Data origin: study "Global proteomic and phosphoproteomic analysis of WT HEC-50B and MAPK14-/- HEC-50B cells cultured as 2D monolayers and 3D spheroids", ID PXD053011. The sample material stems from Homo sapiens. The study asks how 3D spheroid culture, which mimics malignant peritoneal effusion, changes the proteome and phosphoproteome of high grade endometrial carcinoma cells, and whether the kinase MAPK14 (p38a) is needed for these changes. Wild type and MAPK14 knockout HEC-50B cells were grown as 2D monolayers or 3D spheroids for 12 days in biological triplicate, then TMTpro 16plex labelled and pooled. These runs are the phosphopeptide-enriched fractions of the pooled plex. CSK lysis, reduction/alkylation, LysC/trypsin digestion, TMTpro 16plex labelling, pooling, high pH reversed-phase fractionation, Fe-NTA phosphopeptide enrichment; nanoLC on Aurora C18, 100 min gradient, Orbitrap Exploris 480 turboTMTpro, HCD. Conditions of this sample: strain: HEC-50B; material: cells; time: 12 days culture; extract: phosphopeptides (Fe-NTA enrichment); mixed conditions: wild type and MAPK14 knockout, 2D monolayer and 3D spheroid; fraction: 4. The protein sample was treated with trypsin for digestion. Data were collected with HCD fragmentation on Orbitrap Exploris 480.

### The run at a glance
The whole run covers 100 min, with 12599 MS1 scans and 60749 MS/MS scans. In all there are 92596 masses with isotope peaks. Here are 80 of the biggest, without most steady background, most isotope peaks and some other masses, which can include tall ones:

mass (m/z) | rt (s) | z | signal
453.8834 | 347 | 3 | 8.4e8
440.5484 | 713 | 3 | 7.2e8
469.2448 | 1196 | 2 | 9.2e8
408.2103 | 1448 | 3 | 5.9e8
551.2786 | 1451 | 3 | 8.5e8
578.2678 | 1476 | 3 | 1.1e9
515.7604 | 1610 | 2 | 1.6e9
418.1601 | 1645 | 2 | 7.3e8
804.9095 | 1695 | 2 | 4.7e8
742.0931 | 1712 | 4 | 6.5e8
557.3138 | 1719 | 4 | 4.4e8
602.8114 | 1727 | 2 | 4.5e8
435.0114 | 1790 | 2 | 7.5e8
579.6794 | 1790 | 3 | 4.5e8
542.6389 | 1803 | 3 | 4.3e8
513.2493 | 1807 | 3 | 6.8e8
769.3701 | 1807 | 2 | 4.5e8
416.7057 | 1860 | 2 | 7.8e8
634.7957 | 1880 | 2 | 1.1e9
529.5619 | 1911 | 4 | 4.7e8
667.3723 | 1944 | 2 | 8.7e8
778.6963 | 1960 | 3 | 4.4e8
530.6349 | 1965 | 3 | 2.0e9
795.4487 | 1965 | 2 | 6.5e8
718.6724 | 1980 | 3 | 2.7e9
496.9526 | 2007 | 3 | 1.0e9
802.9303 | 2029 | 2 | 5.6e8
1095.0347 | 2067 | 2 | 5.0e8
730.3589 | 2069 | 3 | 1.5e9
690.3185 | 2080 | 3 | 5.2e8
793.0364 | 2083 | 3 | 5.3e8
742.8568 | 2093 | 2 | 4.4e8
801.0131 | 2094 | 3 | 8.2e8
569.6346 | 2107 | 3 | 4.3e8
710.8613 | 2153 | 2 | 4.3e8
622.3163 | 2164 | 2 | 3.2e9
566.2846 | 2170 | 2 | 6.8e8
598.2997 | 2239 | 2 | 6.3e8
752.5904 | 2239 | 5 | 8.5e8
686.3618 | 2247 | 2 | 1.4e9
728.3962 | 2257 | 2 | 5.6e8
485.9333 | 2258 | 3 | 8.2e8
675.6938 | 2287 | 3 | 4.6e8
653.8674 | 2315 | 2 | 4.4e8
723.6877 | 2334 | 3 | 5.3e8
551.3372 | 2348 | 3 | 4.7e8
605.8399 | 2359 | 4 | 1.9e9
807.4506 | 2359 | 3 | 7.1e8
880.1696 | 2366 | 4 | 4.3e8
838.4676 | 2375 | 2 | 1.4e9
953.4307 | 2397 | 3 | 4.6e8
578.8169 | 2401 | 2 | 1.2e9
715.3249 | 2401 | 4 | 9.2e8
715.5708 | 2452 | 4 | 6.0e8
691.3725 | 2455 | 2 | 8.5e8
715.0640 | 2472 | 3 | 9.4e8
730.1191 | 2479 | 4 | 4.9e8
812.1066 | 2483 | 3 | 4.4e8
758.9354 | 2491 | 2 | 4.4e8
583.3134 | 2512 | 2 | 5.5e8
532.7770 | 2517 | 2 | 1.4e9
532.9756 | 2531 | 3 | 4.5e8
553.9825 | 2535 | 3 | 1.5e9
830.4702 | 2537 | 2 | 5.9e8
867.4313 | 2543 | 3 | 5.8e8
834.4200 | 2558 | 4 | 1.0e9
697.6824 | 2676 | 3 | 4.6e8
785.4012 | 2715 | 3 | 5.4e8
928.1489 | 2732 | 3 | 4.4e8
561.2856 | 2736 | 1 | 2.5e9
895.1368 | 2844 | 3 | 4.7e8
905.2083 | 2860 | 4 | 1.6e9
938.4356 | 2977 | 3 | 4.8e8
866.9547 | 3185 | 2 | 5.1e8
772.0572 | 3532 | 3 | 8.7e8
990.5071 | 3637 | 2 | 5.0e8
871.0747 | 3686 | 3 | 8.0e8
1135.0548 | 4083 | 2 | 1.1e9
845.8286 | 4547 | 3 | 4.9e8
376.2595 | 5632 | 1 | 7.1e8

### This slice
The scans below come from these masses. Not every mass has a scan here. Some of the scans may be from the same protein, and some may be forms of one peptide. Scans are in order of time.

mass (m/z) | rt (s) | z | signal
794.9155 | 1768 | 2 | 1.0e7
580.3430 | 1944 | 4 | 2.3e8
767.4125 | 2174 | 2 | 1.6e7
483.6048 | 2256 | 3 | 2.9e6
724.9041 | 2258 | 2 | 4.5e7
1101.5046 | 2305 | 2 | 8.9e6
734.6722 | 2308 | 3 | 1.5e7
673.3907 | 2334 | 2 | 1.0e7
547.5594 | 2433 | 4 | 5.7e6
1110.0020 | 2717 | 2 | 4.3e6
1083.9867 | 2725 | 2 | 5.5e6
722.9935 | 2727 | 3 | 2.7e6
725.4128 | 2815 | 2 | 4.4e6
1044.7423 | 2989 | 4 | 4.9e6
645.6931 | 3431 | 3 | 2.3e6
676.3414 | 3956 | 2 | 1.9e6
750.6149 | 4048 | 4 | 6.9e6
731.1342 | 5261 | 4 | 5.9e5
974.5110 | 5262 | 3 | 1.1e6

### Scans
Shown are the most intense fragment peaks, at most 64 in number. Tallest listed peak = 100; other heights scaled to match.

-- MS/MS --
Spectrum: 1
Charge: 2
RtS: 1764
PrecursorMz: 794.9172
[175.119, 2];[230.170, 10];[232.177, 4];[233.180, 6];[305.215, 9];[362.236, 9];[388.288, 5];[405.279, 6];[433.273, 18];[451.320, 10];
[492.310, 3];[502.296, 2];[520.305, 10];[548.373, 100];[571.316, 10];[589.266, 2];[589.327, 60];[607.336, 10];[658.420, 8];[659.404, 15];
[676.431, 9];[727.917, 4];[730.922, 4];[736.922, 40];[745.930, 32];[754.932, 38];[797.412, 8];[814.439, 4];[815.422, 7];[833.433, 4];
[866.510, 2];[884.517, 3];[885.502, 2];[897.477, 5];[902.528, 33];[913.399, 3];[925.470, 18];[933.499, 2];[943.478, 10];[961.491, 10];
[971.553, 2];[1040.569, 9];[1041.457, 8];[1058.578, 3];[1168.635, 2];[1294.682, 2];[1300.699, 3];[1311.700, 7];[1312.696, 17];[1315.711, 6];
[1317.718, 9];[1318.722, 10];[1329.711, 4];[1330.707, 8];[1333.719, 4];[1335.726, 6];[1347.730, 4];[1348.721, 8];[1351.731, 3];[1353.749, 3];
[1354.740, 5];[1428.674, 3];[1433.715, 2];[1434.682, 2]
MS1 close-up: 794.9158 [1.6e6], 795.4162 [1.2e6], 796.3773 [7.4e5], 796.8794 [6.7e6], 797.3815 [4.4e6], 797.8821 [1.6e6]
Proposed peptide: [+304.2071]-GASS[+79.9663]PEQPK[+304.2071]
Conf.: firm
Annotated peaks:
451.320,y1
548.373,y2
676.431,y3
902.528,y5
362.236,b1
433.273,b2
520.305,b3
913.399,b6
1041.457,b7
658.420,y3-H2O
659.404,y3-NH3
884.517,y5-H2O
885.502,y5-NH3
971.553,y6-H3PO4
1058.578,y7-H3PO4
502.296,b3-H2O
589.327,b4-H3PO4
815.422,b6-H3PO4
943.478,b7-H3PO4
405.279,a2
492.310,a3
745.930,prec-H3PO4²⁺
305.215,tag ion

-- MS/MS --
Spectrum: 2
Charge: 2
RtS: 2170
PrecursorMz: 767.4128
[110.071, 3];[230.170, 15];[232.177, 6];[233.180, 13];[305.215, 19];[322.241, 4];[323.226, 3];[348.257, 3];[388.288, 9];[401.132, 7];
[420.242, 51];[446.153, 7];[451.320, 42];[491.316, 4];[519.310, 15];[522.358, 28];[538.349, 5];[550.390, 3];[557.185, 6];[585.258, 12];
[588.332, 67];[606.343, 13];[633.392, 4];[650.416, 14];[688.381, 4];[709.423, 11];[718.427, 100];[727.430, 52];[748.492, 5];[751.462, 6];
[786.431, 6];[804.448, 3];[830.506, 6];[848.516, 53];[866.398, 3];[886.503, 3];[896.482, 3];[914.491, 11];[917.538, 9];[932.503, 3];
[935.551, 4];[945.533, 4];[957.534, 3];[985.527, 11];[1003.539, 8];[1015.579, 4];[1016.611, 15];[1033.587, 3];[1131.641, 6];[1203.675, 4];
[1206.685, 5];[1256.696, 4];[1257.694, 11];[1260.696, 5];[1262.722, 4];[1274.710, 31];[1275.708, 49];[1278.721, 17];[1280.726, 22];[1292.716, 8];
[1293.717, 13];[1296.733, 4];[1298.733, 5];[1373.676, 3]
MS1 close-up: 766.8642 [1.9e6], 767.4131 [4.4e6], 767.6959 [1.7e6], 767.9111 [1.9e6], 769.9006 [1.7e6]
Proposed peptide: [+304.2071]-DVS[+79.9663]PTQAK[+304.2071]
Conf.: firm
Annotated peaks:
451.320,y1
522.358,y2
650.416,y3
751.462,y4
848.516,y5
420.242,b1
519.310,b2
633.392,y3-NH3
830.506,y5-H2O
917.538,y6-H3PO4
1016.611,y7-H3PO4
588.332,b3-H3PO4
786.431,b5-H3PO4
866.398,b5-H2O
914.491,b6-H3PO4
985.527,b7-H3PO4
491.316,a2
718.427,prec-H3PO4²⁺
305.215,tag ion

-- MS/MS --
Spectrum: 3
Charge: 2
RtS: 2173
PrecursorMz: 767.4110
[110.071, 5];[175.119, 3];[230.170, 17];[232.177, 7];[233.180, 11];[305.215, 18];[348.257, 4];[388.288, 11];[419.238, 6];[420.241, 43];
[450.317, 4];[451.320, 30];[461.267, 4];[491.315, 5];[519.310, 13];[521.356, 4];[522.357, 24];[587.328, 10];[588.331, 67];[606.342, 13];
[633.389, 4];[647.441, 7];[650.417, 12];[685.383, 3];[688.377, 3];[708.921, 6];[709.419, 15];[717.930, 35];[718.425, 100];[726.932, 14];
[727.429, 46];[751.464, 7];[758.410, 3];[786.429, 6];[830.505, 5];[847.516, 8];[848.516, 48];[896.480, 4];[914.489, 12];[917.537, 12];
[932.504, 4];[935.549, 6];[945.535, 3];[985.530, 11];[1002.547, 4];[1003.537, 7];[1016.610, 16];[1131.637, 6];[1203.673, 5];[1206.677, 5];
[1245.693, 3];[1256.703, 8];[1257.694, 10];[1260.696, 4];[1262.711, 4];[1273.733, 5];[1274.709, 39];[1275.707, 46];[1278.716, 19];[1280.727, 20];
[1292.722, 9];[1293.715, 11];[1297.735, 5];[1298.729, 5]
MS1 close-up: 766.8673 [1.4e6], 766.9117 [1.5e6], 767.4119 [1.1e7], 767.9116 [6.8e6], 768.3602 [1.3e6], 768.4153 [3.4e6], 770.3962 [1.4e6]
Same precursor as scan 2 and at about the same time. Recurring here: scan 2's b1, b2, y1, y2, y3, y4 and y5.
Proposed peptide: [+304.2071]-DVS[+79.9663]PTQAK[+304.2071]
Conf.: firm
Annotated peaks:
451.320,y1
522.357,y2
650.417,y3
751.464,y4
848.516,y5
420.241,b1
519.310,b2
633.389,y3-NH3
830.505,y5-H2O
917.537,y6-H3PO4
1016.610,y7-H3PO4
588.331,b3-H3PO4
685.383,b4-H3PO4
786.429,b5-H3PO4
914.489,b6-H3PO4
985.530,b7-H3PO4
491.315,a2
718.425,prec-H3PO4²⁺
758.410,prec-H2O²⁺
305.215,tag ion

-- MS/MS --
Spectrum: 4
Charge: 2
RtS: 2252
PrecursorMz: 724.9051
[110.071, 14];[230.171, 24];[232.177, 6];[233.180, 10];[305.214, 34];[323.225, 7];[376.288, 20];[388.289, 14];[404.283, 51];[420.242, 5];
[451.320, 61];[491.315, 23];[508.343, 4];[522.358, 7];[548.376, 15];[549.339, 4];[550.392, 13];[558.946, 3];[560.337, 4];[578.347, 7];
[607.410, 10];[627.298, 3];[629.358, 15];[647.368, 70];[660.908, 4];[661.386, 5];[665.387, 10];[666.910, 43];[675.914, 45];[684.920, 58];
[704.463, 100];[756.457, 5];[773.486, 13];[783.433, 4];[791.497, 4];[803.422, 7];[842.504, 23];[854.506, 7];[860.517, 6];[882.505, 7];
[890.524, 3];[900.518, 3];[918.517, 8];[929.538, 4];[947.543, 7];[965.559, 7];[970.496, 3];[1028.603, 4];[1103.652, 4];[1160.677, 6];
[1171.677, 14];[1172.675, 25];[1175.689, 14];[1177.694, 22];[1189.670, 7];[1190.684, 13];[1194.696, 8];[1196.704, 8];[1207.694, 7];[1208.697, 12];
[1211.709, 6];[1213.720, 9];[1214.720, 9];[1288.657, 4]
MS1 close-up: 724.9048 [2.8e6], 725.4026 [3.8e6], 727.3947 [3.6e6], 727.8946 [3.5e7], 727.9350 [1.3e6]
Proposed peptide: [+304.2071]-VSSS[+79.9663]PGVK[+304.2071]
Conf.: good
Next best: [+304.2071]-VSS[+79.9663]SPGVK[+304.2071] (speculative)
Annotated peaks for the leading candidate:
451.320,y1
550.392,y2
607.410,y3
704.463,y4
404.283,b1
491.315,b2
578.347,b3
773.486,y5-H3PO4
860.517,y6-H3PO4
947.543,y7-H3PO4
560.337,b3-H2O
647.368,b4-H3PO4
900.518,b7-H3PO4
376.288,a1
675.914,prec-H3PO4²⁺
305.214,tag ion

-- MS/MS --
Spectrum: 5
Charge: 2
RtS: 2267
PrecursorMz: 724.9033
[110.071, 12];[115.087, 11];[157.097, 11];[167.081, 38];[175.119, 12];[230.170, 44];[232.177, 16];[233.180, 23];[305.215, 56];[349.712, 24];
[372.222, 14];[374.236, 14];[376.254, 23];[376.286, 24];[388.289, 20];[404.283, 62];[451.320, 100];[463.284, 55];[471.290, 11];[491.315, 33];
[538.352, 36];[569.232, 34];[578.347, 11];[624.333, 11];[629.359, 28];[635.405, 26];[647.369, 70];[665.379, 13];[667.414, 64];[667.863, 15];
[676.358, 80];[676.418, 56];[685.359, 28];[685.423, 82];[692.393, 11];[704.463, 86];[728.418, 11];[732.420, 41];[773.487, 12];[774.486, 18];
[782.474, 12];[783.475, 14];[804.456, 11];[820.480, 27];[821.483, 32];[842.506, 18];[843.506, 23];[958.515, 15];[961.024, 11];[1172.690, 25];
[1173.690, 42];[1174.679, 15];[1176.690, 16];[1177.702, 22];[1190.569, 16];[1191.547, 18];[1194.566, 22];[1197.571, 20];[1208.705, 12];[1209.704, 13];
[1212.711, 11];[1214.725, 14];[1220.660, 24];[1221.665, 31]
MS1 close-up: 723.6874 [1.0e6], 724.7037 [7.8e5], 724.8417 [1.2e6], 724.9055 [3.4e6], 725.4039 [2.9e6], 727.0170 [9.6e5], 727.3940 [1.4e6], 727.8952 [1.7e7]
The same precursor as scan 4 and at about the same time. Shared peaks include that scan's b1, b2, b3, y1 and y4.
Proposed peptide: [+304.2071]-VSSS[+79.9663]PGVK[+304.2071]
Conf.: firm
Annotated peaks:
451.320,y1
704.463,y4
404.283,b1
491.315,b2
578.347,b3
773.487,y5-H3PO4
647.369,b4-H3PO4
376.286,a1
305.215,tag ion

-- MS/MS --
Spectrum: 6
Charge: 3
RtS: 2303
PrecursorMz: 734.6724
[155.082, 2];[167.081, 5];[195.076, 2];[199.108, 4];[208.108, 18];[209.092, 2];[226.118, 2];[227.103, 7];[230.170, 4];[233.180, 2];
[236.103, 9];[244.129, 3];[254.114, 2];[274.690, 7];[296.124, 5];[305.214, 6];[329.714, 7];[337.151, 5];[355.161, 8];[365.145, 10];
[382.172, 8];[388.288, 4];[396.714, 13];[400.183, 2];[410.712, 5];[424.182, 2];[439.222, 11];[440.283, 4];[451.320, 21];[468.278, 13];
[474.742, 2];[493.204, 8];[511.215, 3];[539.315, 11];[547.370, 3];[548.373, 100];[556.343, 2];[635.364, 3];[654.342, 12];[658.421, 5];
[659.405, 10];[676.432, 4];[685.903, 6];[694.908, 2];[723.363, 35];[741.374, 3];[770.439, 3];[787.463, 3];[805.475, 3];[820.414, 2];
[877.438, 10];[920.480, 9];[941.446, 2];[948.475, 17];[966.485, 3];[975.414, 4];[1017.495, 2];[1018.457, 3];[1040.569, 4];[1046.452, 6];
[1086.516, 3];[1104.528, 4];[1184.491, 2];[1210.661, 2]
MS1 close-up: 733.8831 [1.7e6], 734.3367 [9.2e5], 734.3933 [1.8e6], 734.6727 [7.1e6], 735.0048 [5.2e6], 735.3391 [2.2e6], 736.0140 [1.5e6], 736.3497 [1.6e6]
Against scan 1, this peptide measures about 613.18 Da heavier. Shared peaks include scan 1's y1, y2 and y3. Shifted by that mass: that scan's b1 to 975.414 (b6 here), b2 to 1046.452 (b7 here).
Proposed peptide: [+304.2071]-YADS[+79.9663]PGASS[+79.9663]PEQPK[+304.2071]
Conf.: good
Next best: [+304.2071]-YADS[+79.9663]PGAS[+79.9663]SPEQPK[+304.2071] (speculative)
Annotated peaks for the leading candidate:
451.320,y1
548.373,y2
274.690,y2²⁺
676.432,y3
805.475,y4
468.278,b1
539.315,b2
654.342,b3
975.414,b6
1046.452,b7
658.421,y3-H2O
659.405,y3-NH3
787.463,y4-H2O
723.363,b4-H3PO4
820.414,b5-H3PO4
877.438,b6-H3PO4
948.475,b7-H3PO4
440.283,a1
1018.457,a7
155.082,PG internal
199.108,PE-CO internal
209.092,PE-H2O internal
226.118,QP internal
227.103,PE internal
337.151,PEQ-H2O internal
355.161,PEQ internal
305.214,tag ion

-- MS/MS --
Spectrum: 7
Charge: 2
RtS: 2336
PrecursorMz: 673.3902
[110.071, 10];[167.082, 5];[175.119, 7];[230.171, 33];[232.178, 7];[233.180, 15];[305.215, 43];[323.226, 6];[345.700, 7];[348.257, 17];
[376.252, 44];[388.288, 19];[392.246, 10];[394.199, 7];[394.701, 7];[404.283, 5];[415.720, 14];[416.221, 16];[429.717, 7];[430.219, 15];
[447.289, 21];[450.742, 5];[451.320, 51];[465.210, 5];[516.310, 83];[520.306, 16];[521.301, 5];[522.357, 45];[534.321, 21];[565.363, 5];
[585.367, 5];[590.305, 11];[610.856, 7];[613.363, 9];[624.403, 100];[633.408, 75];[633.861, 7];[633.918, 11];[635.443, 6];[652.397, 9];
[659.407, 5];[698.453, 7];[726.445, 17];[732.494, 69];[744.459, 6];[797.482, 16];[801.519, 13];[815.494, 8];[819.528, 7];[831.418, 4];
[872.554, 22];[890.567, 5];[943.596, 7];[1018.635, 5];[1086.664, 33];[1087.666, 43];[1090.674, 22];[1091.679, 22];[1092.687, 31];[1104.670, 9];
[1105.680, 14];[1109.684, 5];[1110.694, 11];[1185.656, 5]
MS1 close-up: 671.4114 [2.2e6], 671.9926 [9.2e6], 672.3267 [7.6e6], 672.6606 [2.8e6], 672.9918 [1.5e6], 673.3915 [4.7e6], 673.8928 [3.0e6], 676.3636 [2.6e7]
Proposed peptide: [+304.2071]-AAS[+79.9663]PIAK[+304.2071]
Conf.: firm
Annotated peaks:
451.320,y1
522.357,y2
635.443,y3
732.494,y4
376.252,b1
447.289,b2
801.519,y5-H3PO4
872.554,y6-H3PO4
516.310,b3-H3PO4
613.363,b4-H3PO4
726.445,b5-H3PO4
797.482,b6-H3PO4
348.257,a1
624.403,prec-H3PO4²⁺
305.215,tag ion

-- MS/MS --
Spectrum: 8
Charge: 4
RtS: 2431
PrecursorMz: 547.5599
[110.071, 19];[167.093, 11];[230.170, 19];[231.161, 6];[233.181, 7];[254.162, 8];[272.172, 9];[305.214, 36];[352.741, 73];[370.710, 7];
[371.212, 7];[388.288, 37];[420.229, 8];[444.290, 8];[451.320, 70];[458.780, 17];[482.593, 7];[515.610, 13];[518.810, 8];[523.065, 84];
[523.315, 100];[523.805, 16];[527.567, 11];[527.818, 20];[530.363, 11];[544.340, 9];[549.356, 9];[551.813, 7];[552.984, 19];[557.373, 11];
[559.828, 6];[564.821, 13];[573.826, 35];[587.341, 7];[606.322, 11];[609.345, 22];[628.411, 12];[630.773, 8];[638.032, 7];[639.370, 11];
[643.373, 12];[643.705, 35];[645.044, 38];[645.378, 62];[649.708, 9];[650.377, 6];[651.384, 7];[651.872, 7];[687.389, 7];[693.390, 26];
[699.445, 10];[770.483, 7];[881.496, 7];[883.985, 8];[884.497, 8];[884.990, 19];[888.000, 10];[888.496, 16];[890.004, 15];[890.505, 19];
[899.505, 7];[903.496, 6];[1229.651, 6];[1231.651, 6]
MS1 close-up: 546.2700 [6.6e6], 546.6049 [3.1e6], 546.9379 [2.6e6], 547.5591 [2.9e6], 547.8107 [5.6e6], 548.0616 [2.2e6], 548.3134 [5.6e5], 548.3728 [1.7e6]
Proposed peptide: [+304.2071]-RLAAAEETAVS[+79.9663]PRK[+304.2071]
Conf.: firm
Annotated peaks:
451.320,y1
352.741,y3²⁺
231.161,b1²⁺
458.780,b6²⁺
573.826,b8²⁺
609.345,b9²⁺
651.872,y9-H3PO4²⁺
687.389,y10-H3PO4²⁺
557.373,b2-NH3
628.411,b3-NH3
699.445,b4-NH3
770.483,b5-NH3
564.821,b8-H2O²⁺
693.390,b11-H3PO4²⁺
523.065,prec-H3PO4⁴⁺
305.214,tag ion
523.315,prec-H3PO4⁴⁺ isotope

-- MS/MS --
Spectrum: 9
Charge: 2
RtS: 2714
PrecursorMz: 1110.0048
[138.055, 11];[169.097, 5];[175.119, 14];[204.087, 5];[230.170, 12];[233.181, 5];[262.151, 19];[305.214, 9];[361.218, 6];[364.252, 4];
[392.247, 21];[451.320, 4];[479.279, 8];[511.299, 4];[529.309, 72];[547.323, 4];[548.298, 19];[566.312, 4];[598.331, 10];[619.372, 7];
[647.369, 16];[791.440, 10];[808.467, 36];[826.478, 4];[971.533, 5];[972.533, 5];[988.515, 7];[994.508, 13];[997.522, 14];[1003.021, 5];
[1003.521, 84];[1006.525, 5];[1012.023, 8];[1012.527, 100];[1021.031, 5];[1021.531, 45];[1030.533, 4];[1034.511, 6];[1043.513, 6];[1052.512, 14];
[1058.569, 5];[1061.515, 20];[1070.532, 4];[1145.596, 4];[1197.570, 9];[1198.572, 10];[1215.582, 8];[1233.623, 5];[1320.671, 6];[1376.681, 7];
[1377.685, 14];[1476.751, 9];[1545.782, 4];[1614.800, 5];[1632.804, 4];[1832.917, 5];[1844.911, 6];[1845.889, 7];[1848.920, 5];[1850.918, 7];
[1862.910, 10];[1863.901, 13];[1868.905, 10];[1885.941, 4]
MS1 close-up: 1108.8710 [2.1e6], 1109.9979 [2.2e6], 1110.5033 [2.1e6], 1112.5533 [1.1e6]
Proposed peptide: [+304.2071]-SSS[+79.9663]VGSSSSYPIS[+79.9663]PAVSR
Conf.: fair
Next best: [+304.2071]-SSSVGS[+79.9663]SSSYPIS[+79.9663]PAVSR (speculative); [+304.2071]-SSSVGSS[+79.9663]SSYPIS[+79.9663]PAVSR (speculative)
Annotated peaks for the leading candidate:
175.119,y1
262.151,y2
361.218,y3
529.309,y5
392.247,b1
479.279,b2
511.299,y5-H2O
598.331,y6-H3PO4
808.467,y8-H3PO4
971.533,y9-H3PO4
1058.569,y10-H3PO4
1145.596,y11-H3PO4
1376.681,y14-H3PO4
548.298,b3-H3PO4
647.369,b4-H3PO4
1052.512,b9-H3PO4
1215.582,b10-H3PO4
364.252,a1
305.214,tag ion
972.533,y9-H3PO4 isotope

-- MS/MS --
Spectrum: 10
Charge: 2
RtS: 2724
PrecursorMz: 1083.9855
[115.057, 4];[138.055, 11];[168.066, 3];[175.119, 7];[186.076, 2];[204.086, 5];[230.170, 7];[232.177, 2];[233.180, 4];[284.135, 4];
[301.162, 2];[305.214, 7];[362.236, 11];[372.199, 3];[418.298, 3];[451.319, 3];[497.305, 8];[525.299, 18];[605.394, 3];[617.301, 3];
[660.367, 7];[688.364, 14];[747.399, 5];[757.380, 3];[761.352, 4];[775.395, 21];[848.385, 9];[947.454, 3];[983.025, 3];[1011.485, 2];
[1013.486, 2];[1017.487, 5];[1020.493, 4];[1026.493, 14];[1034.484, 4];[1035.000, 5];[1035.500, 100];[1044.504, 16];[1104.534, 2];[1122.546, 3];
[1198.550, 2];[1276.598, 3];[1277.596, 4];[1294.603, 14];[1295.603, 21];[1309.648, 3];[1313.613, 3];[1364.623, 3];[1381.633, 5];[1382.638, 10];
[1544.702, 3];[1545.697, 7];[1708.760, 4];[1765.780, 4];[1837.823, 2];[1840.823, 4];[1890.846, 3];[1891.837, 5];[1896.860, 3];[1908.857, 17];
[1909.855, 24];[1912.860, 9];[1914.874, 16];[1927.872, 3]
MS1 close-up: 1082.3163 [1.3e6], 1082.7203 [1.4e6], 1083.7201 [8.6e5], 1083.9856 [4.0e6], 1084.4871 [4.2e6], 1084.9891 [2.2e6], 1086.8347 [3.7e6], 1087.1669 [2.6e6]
Proposed peptide: [+304.2071]-GYYSPYSVSGSGSTAGS[+79.9663]R
Conf.: good
Annotated peaks:
175.119,y1
362.236,b1
525.299,b2
688.364,b3
775.395,b4
1122.546,b7
301.162,y3-H3PO4
372.199,y4-H3PO4
617.301,y7-H3PO4
761.352,y9-H3PO4
848.385,y10-H3PO4
947.454,y11-H3PO4
1034.484,y12-H3PO4
1294.603,y14-H3PO4
1381.633,y15-H3PO4
1544.702,y16-H3PO4
757.380,b4-H2O
1104.534,b7-H2O
497.305,a2
660.367,a3
747.399,a4
1035.000,prec-H3PO4²⁺
305.214,tag ion
1295.603,y14-H3PO4 isotope

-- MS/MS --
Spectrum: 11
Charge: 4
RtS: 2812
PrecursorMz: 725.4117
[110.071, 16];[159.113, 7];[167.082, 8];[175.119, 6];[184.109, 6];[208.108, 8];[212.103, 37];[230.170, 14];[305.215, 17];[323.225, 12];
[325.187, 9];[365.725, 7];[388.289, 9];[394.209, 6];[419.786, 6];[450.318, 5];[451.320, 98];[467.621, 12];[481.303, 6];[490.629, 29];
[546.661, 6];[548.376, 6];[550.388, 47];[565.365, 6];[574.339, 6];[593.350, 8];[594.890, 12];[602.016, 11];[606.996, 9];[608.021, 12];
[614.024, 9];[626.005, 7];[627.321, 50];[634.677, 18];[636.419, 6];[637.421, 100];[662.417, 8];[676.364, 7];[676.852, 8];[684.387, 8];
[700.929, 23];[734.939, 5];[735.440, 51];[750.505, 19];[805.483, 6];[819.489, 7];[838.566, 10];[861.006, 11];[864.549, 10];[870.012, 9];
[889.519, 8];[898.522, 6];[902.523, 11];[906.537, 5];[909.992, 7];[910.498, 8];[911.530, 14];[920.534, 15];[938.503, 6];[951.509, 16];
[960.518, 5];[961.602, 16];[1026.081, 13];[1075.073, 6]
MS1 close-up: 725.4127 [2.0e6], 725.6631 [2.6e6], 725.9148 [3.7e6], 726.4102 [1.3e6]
Proposed peptide: [+304.2071]-TK[+304.2071]PPRPDS[+79.9663]PATTPNISVK[+304.2071]
Conf.: firm
Annotated peaks:
451.320,y1
550.388,y2
637.421,y3
750.505,y4
864.549,y5
961.602,y6
481.303,y6²⁺
838.566,b2
419.786,b2²⁺
594.890,b5²⁺
700.929,b7²⁺
467.621,b7³⁺
1075.073,b14²⁺
735.440,b8-H3PO4²⁺
819.489,b10-H3PO4²⁺
870.012,b11-H3PO4²⁺
909.992,b11-H2O²⁺
920.534,b12-H3PO4²⁺
960.518,b12-H2O²⁺
1026.081,b14-H3PO4²⁺
184.109,PN-CO internal
212.103,PN internal
325.187,PNI internal
305.215,tag ion
910.498,b11-H2O²⁺ isotope

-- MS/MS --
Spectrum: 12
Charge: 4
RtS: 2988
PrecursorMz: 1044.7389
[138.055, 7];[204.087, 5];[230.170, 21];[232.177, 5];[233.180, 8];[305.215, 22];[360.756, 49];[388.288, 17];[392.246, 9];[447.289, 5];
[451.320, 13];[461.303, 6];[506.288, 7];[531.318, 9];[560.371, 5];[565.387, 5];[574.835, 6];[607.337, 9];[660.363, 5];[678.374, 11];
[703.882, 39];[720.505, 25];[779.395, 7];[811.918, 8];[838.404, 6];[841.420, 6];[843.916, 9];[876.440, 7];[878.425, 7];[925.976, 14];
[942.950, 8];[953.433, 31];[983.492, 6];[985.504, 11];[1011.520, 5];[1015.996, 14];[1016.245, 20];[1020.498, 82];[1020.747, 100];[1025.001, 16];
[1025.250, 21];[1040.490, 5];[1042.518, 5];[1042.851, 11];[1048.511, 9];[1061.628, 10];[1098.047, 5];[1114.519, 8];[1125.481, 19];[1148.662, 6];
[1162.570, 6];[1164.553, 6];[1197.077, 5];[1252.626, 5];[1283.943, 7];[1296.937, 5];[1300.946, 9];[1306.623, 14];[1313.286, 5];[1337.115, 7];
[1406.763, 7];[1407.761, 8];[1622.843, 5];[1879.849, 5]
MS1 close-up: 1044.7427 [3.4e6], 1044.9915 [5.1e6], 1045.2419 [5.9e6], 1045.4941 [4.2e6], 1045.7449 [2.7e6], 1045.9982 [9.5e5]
Proposed peptide: [+304.2071]-SNTAC[+57.0215]DGDK[+304.2071]ES[+79.9663]EVEDVETDSGNSPEDLRK[+304.2071]
Conf.: firm
Annotated peaks:
451.320,y1
720.505,y3
360.756,y3²⁺
1061.628,y6
531.318,y6²⁺
1148.662,y7
574.835,y7²⁺
660.363,y9²⁺
1406.763,y10
703.882,y10²⁺
1622.843,y12
811.918,y12²⁺
876.440,y13²⁺
925.976,y14²⁺
983.492,y15²⁺
392.246,b1
506.288,b2
607.337,b3
678.374,b4
838.404,b5
953.433,b6
1125.481,b8
779.395,b9²⁺
843.916,b10²⁺
878.425,b11-H3PO4²⁺
942.950,b12-H3PO4²⁺
1114.519,b15-H3PO4²⁺
1040.490,prec-NH3⁴⁺
305.215,tag ion
1407.761,y10 isotope

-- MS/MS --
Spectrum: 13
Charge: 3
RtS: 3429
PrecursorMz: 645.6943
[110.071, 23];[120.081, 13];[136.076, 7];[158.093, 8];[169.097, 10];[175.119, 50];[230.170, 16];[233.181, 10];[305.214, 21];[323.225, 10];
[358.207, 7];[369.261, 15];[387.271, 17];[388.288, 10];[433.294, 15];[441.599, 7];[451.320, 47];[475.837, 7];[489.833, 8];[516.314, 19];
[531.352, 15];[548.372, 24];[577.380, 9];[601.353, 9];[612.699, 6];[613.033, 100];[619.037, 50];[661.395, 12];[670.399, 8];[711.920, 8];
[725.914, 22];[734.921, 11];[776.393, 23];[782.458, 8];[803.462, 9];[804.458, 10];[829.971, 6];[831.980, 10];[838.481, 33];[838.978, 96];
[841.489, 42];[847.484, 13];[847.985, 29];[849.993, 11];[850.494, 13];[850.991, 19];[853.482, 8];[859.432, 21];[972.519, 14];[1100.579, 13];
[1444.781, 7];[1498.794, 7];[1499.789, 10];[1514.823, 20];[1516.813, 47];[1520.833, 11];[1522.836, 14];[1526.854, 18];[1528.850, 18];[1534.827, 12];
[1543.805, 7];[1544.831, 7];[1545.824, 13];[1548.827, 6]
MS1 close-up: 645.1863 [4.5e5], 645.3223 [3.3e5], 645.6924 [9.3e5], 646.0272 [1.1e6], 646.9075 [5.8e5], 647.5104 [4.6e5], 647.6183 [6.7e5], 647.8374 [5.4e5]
Proposed peptide: [+304.2071]-K[+304.2071]QIT[+79.9663]MEELVR
Conf.: firm
Annotated peaks:
175.119,y1
387.271,y3
516.314,y4
776.393,y6
369.261,b1²⁺
433.294,b2²⁺
489.833,b3²⁺
158.093,y1-NH3
859.432,y7-H3PO4
972.519,y8-H3PO4
1100.579,y9-H3PO4
531.352,b4-H3PO4²⁺
661.395,b6-H3PO4²⁺
725.914,b7-H3PO4²⁺
782.458,b8-H3PO4²⁺
831.980,b9-H3PO4²⁺
613.033,prec-H3PO4³⁺
305.214,tag ion

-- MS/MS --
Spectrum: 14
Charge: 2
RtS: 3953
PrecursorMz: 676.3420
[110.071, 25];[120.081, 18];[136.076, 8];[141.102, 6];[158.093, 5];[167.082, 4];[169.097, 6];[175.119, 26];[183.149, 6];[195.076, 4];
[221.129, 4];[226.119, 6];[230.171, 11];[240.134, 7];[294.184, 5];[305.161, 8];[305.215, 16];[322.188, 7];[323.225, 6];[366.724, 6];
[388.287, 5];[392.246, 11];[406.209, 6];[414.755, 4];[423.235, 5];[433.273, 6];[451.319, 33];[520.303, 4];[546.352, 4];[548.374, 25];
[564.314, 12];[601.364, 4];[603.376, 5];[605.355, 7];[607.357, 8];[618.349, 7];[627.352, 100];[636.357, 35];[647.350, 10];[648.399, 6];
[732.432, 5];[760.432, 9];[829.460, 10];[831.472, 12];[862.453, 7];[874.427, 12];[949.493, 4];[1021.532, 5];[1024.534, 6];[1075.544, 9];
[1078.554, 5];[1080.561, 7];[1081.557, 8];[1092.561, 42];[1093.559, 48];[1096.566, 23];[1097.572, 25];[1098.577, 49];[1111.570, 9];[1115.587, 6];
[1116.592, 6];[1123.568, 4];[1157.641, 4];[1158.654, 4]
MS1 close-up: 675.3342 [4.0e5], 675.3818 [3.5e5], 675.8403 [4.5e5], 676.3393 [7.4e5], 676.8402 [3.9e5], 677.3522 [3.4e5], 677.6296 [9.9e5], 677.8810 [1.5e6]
Proposed peptide: [+304.2071]-SWS[+79.9663]LATFR
Conf.: firm
Annotated peaks:
175.119,y1
322.188,y2
423.235,y3
607.357,y5
392.246,b1
158.093,y1-NH3
305.161,y2-NH3
406.209,y3-NH3
862.453,y7-H3PO4
647.350,b3-H3PO4
760.432,b4-H3PO4
831.472,b5-H3PO4
627.352,prec-H3PO4²⁺
120.081,F immonium
305.215,tag ion

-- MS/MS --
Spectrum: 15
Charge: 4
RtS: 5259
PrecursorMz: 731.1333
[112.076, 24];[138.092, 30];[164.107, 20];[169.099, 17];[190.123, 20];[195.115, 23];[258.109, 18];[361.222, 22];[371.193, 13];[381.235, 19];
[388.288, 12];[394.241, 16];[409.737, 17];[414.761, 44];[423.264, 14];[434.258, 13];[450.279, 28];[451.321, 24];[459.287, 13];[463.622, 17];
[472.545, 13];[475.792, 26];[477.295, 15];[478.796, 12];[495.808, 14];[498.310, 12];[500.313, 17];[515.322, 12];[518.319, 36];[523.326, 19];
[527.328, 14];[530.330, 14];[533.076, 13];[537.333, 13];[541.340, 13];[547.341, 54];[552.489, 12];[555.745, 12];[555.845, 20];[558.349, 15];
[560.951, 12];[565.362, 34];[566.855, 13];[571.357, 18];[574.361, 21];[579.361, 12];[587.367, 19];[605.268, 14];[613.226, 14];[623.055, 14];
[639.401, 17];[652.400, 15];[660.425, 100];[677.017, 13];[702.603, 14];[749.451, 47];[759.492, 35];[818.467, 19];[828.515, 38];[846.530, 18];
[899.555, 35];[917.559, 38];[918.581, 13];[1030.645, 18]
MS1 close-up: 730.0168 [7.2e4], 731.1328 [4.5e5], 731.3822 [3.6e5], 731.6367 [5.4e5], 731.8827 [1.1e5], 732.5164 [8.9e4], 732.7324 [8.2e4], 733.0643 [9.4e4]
Proposed peptide: [+304.2071]-ELLVSALQELESSTSNS[+79.9663]PSNK[+304.2071]
Conf.: good
Annotated peaks:
451.321,y1
565.362,y2
652.400,y3
749.451,y4
434.258,b1
547.341,b2
660.425,b3
759.492,b4
846.530,b5
917.559,b6
1030.645,b7
818.467,y5-H3PO4
409.737,y5-H3PO4²⁺
828.515,b5-H2O
899.555,b6-H2O
371.193,LQE internal

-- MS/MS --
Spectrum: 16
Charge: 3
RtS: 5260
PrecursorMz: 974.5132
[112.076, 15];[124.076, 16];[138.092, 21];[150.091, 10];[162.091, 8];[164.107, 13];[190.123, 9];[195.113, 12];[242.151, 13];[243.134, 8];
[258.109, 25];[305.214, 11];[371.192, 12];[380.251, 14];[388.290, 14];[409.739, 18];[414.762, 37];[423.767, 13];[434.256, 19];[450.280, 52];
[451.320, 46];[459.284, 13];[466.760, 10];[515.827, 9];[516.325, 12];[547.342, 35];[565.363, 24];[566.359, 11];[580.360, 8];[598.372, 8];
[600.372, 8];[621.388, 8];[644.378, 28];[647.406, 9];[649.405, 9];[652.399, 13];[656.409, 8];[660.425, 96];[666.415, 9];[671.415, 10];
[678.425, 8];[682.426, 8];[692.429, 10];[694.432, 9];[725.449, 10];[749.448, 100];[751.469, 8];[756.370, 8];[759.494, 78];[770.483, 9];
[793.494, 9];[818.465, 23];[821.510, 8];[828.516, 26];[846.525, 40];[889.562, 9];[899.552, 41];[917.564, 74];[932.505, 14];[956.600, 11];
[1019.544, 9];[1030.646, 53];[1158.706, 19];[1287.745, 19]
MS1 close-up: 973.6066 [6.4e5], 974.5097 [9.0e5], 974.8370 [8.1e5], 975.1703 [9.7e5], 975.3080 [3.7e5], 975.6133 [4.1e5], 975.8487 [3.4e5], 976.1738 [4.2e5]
The same neutral mass as scan 15, in a different charge state and at about the same time. Shared peaks include that scan's b4, b5, b6, b7, y1, y2, y3 and y4.
Proposed peptide: [+304.2071]-ELLVSALQELESSTSNS[+79.9663]PSNK[+304.2071]
Conf.: good
Annotated peaks:
451.320,y1
565.363,y2
652.399,y3
749.448,y4
434.256,b1
547.342,b2
660.425,b3
759.494,b4
846.525,b5
917.564,b6
1030.646,b7
1158.706,b8
1287.745,b9
818.465,y5-H3PO4
409.739,y5-H3PO4²⁺
932.505,y6-H3PO4
466.760,y6-H3PO4²⁺
1019.544,y7-H3PO4
828.516,b5-H2O
899.552,b6-H2O
889.562,a6
242.151,LQ internal
243.134,EL internal
258.109,QE internal
371.192,LQE internal
305.214,tag ion

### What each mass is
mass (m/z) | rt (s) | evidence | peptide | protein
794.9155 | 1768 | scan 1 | [+304.2071]-GASS[+79.9663]PEQPK[+304.2071] | ELF1
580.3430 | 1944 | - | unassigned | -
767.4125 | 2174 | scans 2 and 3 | [+304.2071]-DVS[+79.9663]PTQAK[+304.2071] | COG1
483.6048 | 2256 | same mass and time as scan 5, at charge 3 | [+304.2071]-VSSS[+79.9663]PGVK[+304.2071] | ELF1
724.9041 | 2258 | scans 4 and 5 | [+304.2071]-VSSS[+79.9663]PGVK[+304.2071] | ELF1
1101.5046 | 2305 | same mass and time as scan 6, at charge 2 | [+304.2071]-YADS[+79.9663]PGASS[+79.9663]PEQPK[+304.2071] (site uncertain) | ELF1
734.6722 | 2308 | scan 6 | [+304.2071]-YADS[+79.9663]PGASS[+79.9663]PEQPK[+304.2071] (site uncertain) | ELF1
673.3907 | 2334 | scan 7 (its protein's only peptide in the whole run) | [+304.2071]-AAS[+79.9663]PIAK[+304.2071] | TSHZ1 (rests on one peptide)
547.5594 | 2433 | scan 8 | [+304.2071]-RLAAAEETAVS[+79.9663]PRK[+304.2071] | PAXX
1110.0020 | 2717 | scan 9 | [+304.2071]-SSS[+79.9663]VGSSSSYPIS[+79.9663]PAVSR (site uncertain) | PLEC
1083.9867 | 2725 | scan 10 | [+304.2071]-GYYSPYSVSGSGSTAGS[+79.9663]R | PLEC
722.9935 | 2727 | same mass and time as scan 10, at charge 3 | [+304.2071]-GYYSPYSVSGSGSTAGS[+79.9663]R | PLEC
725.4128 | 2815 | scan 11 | [+304.2071]-TK[+304.2071]PPRPDS[+79.9663]PATTPNISVK[+304.2071] | ELF1
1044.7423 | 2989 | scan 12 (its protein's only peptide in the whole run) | [+304.2071]-SNTAC[+57.0215]DGDK[+304.2071]ES[+79.9663]EVEDVETDSGNSPEDLRK[+304.2071] | MIER3 (rests on one peptide)
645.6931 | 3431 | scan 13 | [+304.2071]-K[+304.2071]QIT[+79.9663]MEELVR | PLEC
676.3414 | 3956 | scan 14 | [+304.2071]-SWS[+79.9663]LATFR | PLEC
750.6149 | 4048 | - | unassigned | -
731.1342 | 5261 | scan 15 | [+304.2071]-ELLVSALQELESSTSNS[+79.9663]PSNK[+304.2071] | COG1
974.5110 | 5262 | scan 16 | [+304.2071]-ELLVSALQELESSTSNS[+79.9663]PSNK[+304.2071] | COG1

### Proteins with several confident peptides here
- Scans 1, 4, 5, 6 and 11: 4 peptides of ETS-related transcription factor Elf-1 (ELF1, P32519). These scans cover residues 160-173, 180-197 and 331-338 of its 619 residues.
- Scans 2, 3, 15 and 16: 2 peptides of Conserved oligomeric Golgi complex subunit 1 (COG1, Q8WTW3). These scans cover residues 443-463 and 546-553 of its 980 residues.
- Scans 9, 10, 13 and 14: 4 peptides of Plectin (PLEC, Q15149). These scans cover residues 1045-1052, 4027-4036, 4384-4401 and 4610-4627 of its 4684 residues.